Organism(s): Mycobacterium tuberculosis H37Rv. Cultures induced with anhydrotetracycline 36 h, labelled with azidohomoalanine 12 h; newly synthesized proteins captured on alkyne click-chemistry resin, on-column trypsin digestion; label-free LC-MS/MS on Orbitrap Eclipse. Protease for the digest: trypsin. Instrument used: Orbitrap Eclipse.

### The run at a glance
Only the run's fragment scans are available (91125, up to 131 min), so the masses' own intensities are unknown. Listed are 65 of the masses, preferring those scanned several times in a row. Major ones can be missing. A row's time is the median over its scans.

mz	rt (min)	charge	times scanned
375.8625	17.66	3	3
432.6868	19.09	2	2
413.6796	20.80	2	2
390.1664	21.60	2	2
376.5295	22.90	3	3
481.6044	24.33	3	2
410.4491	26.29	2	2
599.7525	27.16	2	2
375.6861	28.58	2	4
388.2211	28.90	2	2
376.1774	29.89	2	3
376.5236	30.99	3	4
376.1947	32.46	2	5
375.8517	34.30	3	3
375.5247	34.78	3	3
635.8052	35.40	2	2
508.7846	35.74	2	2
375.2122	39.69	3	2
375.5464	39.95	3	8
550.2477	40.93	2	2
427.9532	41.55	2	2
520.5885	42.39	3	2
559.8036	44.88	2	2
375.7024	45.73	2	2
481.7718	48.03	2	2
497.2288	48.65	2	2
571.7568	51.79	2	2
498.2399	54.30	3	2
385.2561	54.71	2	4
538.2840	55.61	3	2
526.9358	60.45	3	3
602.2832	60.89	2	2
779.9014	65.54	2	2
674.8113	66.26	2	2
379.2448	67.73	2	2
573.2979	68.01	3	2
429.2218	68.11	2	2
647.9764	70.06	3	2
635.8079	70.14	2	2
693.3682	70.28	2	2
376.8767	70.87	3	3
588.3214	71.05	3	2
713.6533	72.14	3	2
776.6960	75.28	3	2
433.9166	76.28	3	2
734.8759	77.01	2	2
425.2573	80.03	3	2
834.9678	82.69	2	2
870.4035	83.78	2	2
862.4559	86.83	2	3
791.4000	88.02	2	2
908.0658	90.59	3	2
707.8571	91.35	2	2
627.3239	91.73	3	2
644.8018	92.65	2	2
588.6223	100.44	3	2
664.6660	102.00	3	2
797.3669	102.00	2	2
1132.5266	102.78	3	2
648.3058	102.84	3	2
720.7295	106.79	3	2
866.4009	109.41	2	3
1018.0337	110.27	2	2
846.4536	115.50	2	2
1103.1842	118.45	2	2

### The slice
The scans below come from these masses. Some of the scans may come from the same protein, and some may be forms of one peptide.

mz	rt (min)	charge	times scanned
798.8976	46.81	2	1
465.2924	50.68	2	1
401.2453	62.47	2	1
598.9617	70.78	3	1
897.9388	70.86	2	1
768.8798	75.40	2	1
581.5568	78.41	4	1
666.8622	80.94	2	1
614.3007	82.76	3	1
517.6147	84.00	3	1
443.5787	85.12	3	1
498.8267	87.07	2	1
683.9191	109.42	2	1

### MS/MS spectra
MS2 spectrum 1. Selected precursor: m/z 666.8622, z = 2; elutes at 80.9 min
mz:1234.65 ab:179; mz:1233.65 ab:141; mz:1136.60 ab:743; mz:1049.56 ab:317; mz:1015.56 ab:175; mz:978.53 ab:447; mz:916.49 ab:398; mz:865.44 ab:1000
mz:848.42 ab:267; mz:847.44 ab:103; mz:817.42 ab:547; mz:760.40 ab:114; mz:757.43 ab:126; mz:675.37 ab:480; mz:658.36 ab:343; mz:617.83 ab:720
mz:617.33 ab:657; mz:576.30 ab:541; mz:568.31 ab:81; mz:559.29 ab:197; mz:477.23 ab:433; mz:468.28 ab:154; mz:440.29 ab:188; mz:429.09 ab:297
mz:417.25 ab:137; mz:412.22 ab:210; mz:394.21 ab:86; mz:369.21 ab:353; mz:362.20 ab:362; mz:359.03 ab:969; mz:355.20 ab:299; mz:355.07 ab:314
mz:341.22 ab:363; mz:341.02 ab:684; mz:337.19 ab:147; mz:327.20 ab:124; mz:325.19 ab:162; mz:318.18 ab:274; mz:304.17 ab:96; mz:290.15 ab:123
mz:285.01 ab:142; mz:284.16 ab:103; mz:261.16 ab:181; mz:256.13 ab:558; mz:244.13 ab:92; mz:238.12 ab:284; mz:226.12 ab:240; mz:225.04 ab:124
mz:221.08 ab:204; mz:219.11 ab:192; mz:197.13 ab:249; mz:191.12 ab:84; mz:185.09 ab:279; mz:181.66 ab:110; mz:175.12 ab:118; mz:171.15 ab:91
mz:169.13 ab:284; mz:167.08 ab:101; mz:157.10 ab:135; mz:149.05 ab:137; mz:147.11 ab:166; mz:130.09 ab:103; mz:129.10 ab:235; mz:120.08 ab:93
Putative peptide: VPSAIW[Trp->Kynurenin]VVDTNK
Probability: 90%
Protein: Small ribosomal subunit protein uS2 (rpsB, P9WH39)
Peak labels:
129.10,y1-H2O+
130.09,y1-NH3+
147.11,y1+
157.10,internal PS-CO
167.08,internal PS-H2O
169.13,a2+
185.09,internal PS
197.13,b2+
238.12,internal PSA-H2O
244.13,y2-NH3+
256.13,internal PSA
261.16,y2+
284.16,b3+
290.15,internal W[Trp->Kynurenin]V
304.17,internal IW[Trp->Kynurenin]
327.20,a4+
337.19,b4-H2O+
355.20,b4+
362.20,y3+
369.21,internal PSAI
440.29,a5+
468.28,b5+
477.23,y4+
559.29,internal PSAIW[Trp->Kynurenin]
576.30,y5+
617.33,y11++
617.83,y11++ M+1
658.36,b6+
675.37,y6+
757.43,b7+
847.44,y7-H2O+
848.42,y7-NH3+
865.44,y7+
978.53,y8+
1049.56,y9+
1136.60,y10+
1233.65,y11+
1234.65,y11+ M+1

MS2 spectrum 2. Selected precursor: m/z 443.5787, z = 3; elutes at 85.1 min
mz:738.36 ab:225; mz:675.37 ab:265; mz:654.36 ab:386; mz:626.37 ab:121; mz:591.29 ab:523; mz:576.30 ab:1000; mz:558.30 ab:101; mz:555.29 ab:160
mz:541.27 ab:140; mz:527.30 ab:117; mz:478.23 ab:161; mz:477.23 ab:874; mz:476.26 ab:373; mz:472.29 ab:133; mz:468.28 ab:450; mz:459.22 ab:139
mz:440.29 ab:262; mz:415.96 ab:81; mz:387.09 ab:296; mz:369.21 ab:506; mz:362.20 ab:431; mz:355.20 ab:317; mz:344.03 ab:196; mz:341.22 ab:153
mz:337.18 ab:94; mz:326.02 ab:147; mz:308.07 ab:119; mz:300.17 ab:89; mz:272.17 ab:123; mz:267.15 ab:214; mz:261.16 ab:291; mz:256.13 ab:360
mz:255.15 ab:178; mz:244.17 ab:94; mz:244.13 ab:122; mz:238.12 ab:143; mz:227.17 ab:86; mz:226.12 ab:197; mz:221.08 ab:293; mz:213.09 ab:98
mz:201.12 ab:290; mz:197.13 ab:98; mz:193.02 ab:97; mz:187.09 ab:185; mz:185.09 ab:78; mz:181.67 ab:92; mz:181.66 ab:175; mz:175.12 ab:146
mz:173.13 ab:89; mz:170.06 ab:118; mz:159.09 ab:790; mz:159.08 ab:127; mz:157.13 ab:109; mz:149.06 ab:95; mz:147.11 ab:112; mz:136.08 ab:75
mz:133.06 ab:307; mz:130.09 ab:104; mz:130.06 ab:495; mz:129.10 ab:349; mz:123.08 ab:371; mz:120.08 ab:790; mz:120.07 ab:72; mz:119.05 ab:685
Relative to scan 1, this peptide measures about 4.00 Da lighter. Recurring here: that scan's b4+, b5+, y1+, y2+, y3+, y4+, y5+ and y6+. Moved by the same mass: scan 1's b6+ to 654.36.
Putative peptide: VPSAIWVVDTNK
Probability: 99%
Protein: Small ribosomal subunit protein uS2 (rpsB, P9WH39)
Peak labels:
129.10,y1-H2O+
130.09,y1-NH3+
147.11,y1+
159.09,imm W
197.13,b2+
238.12,internal PSA-H2O
244.13,y2-NH3+
256.13,internal PSA
261.16,y2+
355.20,b4+
362.20,y3+
369.21,internal PSAI
440.29,a5+
459.22,y4-H2O+
468.28,b5+
477.23,y4+
555.29,internal PSAIW
576.30,y5+
626.37,a6+
654.36,b6+
675.37,y6+

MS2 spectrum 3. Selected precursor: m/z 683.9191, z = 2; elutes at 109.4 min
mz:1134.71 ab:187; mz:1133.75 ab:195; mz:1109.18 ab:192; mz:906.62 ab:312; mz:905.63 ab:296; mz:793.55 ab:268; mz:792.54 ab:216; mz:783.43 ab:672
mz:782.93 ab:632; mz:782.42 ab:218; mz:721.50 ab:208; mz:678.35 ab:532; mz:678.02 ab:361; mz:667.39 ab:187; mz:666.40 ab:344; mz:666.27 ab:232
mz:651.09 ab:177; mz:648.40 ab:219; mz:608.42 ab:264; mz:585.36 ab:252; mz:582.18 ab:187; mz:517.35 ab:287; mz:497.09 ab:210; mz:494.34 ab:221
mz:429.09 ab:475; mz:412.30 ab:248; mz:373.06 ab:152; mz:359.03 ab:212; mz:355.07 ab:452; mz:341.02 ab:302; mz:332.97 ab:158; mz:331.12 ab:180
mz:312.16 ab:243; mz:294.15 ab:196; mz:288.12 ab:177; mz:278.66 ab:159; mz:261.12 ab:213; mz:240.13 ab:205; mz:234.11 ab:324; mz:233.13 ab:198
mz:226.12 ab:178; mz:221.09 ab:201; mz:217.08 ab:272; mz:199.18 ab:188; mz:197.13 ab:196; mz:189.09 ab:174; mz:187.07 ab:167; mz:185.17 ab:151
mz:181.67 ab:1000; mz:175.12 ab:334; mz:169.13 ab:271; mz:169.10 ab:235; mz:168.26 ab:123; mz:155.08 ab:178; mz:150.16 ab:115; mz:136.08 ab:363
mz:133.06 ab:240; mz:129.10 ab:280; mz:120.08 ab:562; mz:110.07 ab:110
Putative peptide: KLGIPVIAILDTN
Probability: 99%
Protein: Small ribosomal subunit protein uS2 (rpsB, P9WH39)
Peak labels:
133.06,y1+
217.08,y2-NH3+
234.11,y2+
331.12,y3-H2O+
412.30,b4+
608.42,b6+
721.50,b7+
792.54,b8+
905.63,b9+
1133.75,b11+

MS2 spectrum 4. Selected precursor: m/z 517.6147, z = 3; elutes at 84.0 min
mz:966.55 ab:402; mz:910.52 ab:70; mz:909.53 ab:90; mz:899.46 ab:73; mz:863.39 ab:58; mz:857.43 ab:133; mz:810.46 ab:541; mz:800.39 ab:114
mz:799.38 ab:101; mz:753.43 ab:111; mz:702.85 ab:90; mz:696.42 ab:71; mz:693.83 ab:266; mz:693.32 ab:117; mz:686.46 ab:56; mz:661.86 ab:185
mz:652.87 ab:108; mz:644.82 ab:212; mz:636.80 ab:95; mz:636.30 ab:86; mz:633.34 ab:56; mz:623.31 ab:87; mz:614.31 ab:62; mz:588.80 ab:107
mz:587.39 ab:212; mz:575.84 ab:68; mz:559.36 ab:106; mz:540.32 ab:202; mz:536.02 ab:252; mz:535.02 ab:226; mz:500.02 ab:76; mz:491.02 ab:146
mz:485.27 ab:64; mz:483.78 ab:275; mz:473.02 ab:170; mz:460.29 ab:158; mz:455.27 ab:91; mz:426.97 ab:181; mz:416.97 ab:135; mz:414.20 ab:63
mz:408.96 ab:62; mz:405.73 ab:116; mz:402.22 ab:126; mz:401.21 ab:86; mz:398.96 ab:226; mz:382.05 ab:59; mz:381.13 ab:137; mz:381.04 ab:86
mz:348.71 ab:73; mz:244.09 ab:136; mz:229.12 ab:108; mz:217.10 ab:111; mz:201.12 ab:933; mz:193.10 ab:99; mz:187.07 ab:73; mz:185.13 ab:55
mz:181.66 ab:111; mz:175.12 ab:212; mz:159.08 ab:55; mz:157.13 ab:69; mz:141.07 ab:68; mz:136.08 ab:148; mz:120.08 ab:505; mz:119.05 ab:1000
Putative peptide: DLGDALGVGGHVTALR
Probability: 99%
Protein: tRNA pseudouridine synthase B (truB, P9WHP7)
Peak labels:
175.12,y1+
201.12,a2+
229.12,b2+
244.09,internal GDA
348.71,y6++
405.73,y8++
455.27,y9++
460.29,y4+
483.78,y10++
540.32,y11++
559.36,y5+
575.84,y12++
623.31,b14-H2O++
633.34,y13++
661.86,y14++
696.42,y6+
753.43,y7+
810.46,y8+
909.53,y9+
966.55,y10+

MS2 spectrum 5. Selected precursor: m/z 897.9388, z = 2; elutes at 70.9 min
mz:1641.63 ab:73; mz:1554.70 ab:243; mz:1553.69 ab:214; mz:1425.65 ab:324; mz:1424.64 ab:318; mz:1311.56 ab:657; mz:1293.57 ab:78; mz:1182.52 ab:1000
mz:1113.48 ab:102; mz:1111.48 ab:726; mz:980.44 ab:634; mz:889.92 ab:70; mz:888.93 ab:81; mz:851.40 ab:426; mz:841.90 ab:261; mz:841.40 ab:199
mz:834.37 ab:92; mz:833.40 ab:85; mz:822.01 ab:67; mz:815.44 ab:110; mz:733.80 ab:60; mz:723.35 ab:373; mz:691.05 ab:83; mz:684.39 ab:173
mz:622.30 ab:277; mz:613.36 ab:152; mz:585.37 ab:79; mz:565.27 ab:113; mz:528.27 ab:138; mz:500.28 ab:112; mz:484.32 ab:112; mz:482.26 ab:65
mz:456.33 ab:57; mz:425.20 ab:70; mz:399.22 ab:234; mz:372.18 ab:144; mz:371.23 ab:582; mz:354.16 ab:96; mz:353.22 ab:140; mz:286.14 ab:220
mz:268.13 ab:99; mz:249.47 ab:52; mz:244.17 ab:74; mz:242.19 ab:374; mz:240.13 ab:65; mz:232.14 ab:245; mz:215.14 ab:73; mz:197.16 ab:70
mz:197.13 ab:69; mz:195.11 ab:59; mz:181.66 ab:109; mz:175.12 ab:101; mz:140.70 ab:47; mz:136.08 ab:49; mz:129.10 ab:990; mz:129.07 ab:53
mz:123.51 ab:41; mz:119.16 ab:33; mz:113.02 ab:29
Putative peptide: LKELEAMEQTGGFEGR
Probability: 99%
Protein: Small ribosomal subunit protein uS2 (rpsB, P9WH39)
Peak labels:
175.12,y1+
232.14,y2+
242.19,b2+
353.22,b3-H2O+
354.16,internal ELE-H2O
371.23,b3+
372.18,internal ELE
484.32,b4+
565.27,y5+
622.30,y6+
684.39,b6+
723.35,y7+
815.44,b7+
834.37,y8-NH3+
841.40,y15++
841.90,y15++ M+1
851.40,y8+
888.93,precursor-H2O++
980.44,y9+
1111.48,y10+
1182.52,y11+
1311.56,y12+
1424.64,y13+
1425.65,y13+ M+1
1553.69,y14+

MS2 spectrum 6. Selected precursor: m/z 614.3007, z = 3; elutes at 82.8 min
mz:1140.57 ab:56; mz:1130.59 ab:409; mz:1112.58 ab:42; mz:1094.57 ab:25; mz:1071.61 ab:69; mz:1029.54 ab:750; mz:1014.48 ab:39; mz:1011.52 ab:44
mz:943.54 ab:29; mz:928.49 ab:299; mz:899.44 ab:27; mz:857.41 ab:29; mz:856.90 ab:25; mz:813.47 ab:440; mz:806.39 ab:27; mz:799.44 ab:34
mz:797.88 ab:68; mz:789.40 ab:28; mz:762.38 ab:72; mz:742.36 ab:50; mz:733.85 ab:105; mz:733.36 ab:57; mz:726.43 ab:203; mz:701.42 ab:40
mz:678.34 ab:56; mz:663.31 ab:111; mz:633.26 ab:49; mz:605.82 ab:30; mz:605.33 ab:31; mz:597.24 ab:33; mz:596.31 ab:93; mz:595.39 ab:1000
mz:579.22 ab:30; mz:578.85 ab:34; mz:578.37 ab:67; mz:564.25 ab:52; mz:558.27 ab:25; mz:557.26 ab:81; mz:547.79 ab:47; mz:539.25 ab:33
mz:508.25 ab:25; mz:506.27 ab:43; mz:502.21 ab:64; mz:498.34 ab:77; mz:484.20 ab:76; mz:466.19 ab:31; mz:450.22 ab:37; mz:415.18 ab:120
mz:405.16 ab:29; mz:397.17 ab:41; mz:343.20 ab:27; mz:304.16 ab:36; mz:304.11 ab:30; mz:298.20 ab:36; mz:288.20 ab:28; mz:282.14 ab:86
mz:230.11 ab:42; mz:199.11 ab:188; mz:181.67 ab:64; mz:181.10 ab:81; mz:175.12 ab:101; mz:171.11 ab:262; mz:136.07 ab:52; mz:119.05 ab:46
Putative peptide: GATQQDLLDHVVMEER
Probability: 90%
Protein: Esterase/beta-lactamase LipL (lipL, P71778)
Peak labels:
175.12,y1+
230.11,b3+
304.16,y2+
450.22,y7++
564.25,y4+
663.31,y5+
678.34,y11++
733.36,y12-H2O++
733.85,y12-NH3++
742.36,y12++
762.38,y6+
797.88,y13-NH3++
806.39,y13++
856.90,y14++
857.41,y14++ M+1
899.44,y7+
1014.48,y8+

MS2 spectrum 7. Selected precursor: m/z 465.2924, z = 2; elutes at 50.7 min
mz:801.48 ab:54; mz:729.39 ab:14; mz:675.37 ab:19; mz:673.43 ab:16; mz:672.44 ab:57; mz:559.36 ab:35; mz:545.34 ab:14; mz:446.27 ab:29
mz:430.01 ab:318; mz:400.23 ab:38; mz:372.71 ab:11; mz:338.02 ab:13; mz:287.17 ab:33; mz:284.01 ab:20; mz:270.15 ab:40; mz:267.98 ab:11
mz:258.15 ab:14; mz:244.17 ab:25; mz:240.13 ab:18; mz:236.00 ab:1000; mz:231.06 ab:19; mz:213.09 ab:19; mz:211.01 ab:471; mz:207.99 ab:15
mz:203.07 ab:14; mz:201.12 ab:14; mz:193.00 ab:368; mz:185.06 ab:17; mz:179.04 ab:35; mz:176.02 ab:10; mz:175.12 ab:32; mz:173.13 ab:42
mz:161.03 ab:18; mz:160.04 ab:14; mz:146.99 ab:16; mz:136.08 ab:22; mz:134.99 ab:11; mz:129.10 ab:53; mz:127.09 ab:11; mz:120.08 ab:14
Putative peptide: KEILGLTR
Probability: 90%
Protein: Small ribosomal subunit protein uS2 (rpsB, P9WH39)
Peak labels:
175.12,y1+
240.13,b2-H2O+
258.15,b2+
446.27,y4+
559.36,y5+
672.44,y6+
801.48,y7+

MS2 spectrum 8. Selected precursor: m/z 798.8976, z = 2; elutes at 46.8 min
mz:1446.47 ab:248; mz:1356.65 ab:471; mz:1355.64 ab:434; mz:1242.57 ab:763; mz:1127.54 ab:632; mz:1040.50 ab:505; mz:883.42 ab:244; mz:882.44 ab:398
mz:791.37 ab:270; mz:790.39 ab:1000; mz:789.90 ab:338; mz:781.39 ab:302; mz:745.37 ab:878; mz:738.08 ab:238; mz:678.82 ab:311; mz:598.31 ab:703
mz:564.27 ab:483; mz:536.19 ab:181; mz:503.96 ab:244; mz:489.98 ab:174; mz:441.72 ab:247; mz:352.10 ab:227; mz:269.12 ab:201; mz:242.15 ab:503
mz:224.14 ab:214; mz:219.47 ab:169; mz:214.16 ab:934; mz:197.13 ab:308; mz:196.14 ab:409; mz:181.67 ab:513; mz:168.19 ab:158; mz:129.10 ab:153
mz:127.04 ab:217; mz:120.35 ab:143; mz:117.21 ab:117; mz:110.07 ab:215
Putative peptide: QLLDSGTHFGHQTR
Probability: 99%
Protein: Small ribosomal subunit protein uS2 (rpsB, P9WH39)
Peak labels:
110.07,imm H
214.16,a2+
224.14,b2-H2O+
242.15,b2+
441.72,y7++
564.27,y10++
598.31,y5+
745.37,y6+
789.90,precursor-H2O++
790.39,precursor-NH3++
1040.50,y9+
1127.54,y10+
1242.57,y11+
1355.64,y12+
1356.65,y12+ M+1

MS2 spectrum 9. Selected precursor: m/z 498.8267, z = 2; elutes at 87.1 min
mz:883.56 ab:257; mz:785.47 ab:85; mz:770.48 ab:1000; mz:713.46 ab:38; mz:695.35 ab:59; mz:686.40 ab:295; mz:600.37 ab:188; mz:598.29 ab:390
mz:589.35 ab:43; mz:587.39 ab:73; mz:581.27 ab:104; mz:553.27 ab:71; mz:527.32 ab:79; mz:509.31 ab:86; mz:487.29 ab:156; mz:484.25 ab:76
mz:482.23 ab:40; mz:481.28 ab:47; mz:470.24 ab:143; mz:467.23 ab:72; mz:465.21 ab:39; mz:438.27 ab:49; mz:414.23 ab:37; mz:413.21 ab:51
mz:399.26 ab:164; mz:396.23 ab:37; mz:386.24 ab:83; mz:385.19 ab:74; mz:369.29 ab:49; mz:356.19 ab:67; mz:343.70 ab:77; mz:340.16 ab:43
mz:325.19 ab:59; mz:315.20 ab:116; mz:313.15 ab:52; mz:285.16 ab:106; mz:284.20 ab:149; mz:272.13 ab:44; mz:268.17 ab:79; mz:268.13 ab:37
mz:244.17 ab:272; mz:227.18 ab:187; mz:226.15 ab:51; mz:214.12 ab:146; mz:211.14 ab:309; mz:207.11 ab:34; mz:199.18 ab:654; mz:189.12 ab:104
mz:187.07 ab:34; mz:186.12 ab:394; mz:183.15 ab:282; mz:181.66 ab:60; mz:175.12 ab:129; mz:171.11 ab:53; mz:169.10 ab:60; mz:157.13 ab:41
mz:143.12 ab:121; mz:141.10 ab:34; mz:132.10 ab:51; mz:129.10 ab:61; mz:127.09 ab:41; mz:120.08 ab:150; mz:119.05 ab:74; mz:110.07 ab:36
Putative peptide: ILGLLTAAPK
Probability: 99%
Protein: tRNA pseudouridine synthase B (truB, P9WHP7)
Peak labels:
129.10,y1-H2O+
199.18,a2+
226.15,y2-H2O+
227.18,b2+
244.17,y2+
284.20,b3+
315.20,y3+
386.24,y4+
399.26,internal LLTA
487.29,y5+
600.37,y6+
713.46,y7+
770.48,y8+
883.56,y9+

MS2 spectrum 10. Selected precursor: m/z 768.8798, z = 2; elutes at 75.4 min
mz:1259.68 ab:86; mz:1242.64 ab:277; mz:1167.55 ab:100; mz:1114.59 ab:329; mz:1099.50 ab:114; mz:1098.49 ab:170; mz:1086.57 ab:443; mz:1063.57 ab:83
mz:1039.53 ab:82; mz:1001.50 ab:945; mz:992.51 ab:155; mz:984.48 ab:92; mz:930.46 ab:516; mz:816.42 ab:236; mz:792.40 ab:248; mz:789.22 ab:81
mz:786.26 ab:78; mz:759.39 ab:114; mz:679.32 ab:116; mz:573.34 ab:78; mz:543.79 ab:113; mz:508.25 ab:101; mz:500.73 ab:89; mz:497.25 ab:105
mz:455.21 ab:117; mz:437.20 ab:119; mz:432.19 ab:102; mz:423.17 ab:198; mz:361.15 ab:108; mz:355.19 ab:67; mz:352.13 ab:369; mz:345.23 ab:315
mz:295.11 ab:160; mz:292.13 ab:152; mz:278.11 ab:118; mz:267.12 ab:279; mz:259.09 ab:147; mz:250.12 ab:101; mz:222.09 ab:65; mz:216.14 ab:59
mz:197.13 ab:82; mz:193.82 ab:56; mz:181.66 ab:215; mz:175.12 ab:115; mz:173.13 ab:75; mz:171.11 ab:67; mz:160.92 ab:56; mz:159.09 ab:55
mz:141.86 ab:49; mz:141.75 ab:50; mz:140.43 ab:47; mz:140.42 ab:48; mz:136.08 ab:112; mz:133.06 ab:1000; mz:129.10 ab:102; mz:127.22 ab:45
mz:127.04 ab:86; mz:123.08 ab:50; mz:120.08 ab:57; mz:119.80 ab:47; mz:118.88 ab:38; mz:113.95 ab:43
Putative peptide: MYGAIANGGEIDGIR
Probability: 99%
Protein: Esterase/beta-lactamase LipL (lipL, P71778)
Peak labels:
136.08,imm Y
171.11,internal GI
175.12,y1+
267.12,a2+
292.13,internal YGA
295.11,b2+
345.23,y3+
352.13,b3+
423.17,b4+
573.34,y5+
759.39,y7+
816.42,y8+
930.46,y9+
984.48,y10-NH3+
1001.50,y10+
1114.59,y11+
1242.64,y13+

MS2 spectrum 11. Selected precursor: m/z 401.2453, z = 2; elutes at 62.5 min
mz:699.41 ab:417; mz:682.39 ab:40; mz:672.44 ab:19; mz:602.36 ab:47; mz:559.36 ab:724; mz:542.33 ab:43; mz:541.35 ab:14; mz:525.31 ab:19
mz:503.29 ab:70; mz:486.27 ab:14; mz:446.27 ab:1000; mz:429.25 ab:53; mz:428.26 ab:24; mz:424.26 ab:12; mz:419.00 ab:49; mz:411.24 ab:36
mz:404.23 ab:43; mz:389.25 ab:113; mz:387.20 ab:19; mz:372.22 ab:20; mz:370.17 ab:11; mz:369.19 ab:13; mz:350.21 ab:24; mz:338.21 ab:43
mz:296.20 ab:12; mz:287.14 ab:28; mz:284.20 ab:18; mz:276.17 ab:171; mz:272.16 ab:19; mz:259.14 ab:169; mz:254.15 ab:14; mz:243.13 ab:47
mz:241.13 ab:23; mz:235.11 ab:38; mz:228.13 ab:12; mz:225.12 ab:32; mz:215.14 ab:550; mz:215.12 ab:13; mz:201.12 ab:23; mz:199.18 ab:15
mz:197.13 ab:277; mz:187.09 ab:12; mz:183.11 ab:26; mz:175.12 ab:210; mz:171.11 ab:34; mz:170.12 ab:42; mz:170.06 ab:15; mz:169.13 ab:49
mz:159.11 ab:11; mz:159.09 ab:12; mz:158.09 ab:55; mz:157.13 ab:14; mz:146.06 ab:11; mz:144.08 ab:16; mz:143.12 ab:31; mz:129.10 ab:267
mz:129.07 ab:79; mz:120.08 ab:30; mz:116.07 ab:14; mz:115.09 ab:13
Relative to scan 7, this peptide measures about 128.09 Da lighter. Shared peaks include that scan's y1+, y4+, y5+ and y6+.
Putative peptide: EILGLTR
Probability: 99%
Protein: Small ribosomal subunit protein uS2 (rpsB, P9WH39)
Peak labels:
143.12,internal LG-CO
158.09,y1-NH3+
171.11,internal LG
175.12,y1+
215.14,a2+
225.12,b2-H2O+
243.13,b2+
254.15,internal GLT-H2O
259.14,y2-NH3+
272.16,internal GLT
276.17,y2+
284.20,internal ILG
338.21,b3-H2O+
372.22,y3-NH3+
389.25,y3+
428.26,y4-H2O+
429.25,y4-NH3+
446.27,y4+
541.35,y5-H2O+
542.33,y5-NH3+
559.36,y5+
672.44,y6+
Looks chimeric with: LDFKPVVQTR (3+, m/z 401.57): y3+ 404.23, y4+ 503.29, y5+ 602.36, y6+ 699.41

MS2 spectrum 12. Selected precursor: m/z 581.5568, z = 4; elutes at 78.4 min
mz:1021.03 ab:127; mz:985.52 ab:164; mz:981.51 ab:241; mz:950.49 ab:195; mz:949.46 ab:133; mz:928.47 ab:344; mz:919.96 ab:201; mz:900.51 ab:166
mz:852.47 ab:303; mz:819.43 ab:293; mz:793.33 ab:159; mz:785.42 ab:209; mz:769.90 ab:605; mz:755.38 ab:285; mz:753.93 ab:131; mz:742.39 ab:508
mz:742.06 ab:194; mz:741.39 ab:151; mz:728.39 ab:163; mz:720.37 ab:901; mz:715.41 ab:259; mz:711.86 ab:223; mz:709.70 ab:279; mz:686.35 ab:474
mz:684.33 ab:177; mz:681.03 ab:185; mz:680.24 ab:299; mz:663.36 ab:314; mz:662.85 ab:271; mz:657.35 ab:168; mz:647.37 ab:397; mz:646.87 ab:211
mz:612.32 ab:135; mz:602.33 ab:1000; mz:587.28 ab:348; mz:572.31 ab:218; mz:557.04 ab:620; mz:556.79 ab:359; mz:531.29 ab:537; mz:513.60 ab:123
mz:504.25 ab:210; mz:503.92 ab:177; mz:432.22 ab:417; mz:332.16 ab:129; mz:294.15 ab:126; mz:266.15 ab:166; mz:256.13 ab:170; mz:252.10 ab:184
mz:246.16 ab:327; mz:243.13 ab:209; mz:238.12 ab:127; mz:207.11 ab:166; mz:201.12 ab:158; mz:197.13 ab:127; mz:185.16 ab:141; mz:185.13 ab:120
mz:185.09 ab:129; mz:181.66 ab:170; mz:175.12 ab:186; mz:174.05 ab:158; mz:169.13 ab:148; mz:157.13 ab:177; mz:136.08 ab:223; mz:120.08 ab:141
Putative peptide: VPSAIW[Dioxidation]VVDTNKEHIAVGEAR
Probability: 90%
Protein: Small ribosomal subunit protein uS2 (rpsB, P9WH39)
Peak labels:
157.13,internal AI-CO
169.13,a2+
175.12,y1+
185.09,internal PS
185.13,internal AI
197.13,b2+
238.12,internal PSA-H2O
246.16,y2+
256.13,internal PSA
266.15,y5++
332.16,internal IW[Dioxidation]
432.22,y4+
513.60,y14+++
531.29,y5+
556.79,y20++++
557.04,y20++++ M+1
587.28,internal PSAIW[Dioxidation]
602.33,y6+
612.32,y11++
662.85,y12++
663.36,y12++ M+1
686.35,b6+
709.70,y19+++
711.86,y13-NH3++
715.41,y7+
720.37,y13++
742.06,y20+++
742.39,y20+++ M+1
769.90,y14++
785.42,b7+
819.43,y15++
852.47,y8+
919.96,y16-NH3++
928.47,y16++
981.51,y9+

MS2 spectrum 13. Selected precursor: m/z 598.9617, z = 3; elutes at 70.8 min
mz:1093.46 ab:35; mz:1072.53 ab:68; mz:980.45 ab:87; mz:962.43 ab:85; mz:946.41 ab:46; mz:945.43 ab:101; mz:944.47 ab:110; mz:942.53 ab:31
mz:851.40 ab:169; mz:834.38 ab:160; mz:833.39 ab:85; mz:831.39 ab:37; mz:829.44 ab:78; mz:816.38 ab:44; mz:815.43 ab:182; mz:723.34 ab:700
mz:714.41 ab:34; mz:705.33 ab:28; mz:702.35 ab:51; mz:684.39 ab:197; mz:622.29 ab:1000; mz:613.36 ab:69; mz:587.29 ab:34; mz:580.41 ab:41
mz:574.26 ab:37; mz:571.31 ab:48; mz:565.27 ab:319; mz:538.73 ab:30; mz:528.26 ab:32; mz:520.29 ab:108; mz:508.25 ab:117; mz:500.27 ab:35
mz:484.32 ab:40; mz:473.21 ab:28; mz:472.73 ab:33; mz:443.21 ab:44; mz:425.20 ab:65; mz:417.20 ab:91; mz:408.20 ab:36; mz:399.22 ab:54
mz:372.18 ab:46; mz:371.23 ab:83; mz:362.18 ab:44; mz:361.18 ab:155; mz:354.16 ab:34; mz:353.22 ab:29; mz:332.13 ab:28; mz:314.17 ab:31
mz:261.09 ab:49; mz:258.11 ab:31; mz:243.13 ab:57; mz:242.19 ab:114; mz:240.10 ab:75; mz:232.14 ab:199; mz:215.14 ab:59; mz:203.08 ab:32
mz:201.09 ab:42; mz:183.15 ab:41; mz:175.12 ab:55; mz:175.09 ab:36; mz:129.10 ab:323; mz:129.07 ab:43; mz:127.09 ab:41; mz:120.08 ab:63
The same neutral mass as scan 5, in a different charge state and at about the same time. Recurring here: that scan's b7+, y1+, y2+, y5+, y6+, y7+, y8+ and y9+.
Putative peptide: LKELEAMEQTGGFEGR
Probability: 99%
Protein: Small ribosomal subunit protein uS2 (rpsB, P9WH39)
Peak labels:
120.08,imm F
175.09,internal AM-CO
175.12,y1+
201.09,internal EA
203.08,internal AM
215.14,internal EL-CO
232.14,y2+
240.10,internal EQ-H2O
242.19,b2+
243.13,internal EL
258.11,internal EQ
261.09,internal ME
314.17,internal LEA
332.13,internal EAM
353.22,b3-H2O+
354.16,internal ELE-H2O
361.18,y3+
362.18,y7++
371.23,b3+
372.18,internal ELE
417.20,y8-H2O++
443.21,internal ELEA
484.32,b4+
500.27,internal KELE
508.25,y4+
528.26,b9-NH3++
565.27,y5+
587.29,b10++
613.36,b5+
622.29,y6+
684.39,b6+
705.33,y7-H2O+
723.34,y7+
815.43,b7+
833.39,y8-H2O+
834.38,y8-NH3+
851.40,y8+
944.47,b8+
962.43,y9-H2O+
980.45,y9+
1072.53,b9+
1093.46,y10-H2O+

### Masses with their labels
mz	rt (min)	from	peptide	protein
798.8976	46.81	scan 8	QLLDSGTHFGHQTR	rpsB
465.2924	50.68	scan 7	KEILGLTR	rpsB
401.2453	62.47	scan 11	EILGLTR	rpsB
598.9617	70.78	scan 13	LKELEAMEQTGGFEGR	rpsB
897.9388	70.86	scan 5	LKELEAMEQTGGFEGR	rpsB
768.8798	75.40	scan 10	MYGAIANGGEIDGIR	lipL
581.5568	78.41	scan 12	VPSAIW[Dioxidation]VVDTNKEHIAVGEAR	rpsB
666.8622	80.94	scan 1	VPSAIW[Trp->Kynurenin]VVDTNK	rpsB
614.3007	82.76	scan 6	GATQQDLLDHVVMEER	lipL
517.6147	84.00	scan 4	DLGDALGVGGHVTALR	truB
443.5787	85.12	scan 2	VPSAIWVVDTNK	rpsB
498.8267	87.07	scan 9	ILGLLTAAPK	truB
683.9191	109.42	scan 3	KLGIPVIAILDTN	rpsB

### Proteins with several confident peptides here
- Scans 1, 2, 3, 5, 7, 8, 11, 12 and 13: 7 peptides of Small ribosomal subunit protein uS2 (rpsB, P9WH39). These scans cover residues 8-21, 114-129, 132-139 and 157-190 of its 287 residues.
- Scans 4 and 9: 2 peptides of tRNA pseudouridine synthase B (truB, P9WHP7). These scans cover residues 59-68 and 185-200 of its 298 residues.
- Scans 6 and 10: 2 peptides of Esterase/beta-lactamase LipL (lipL, P71778). These scans cover residues 145-160 and 294-308 of its 429 residues.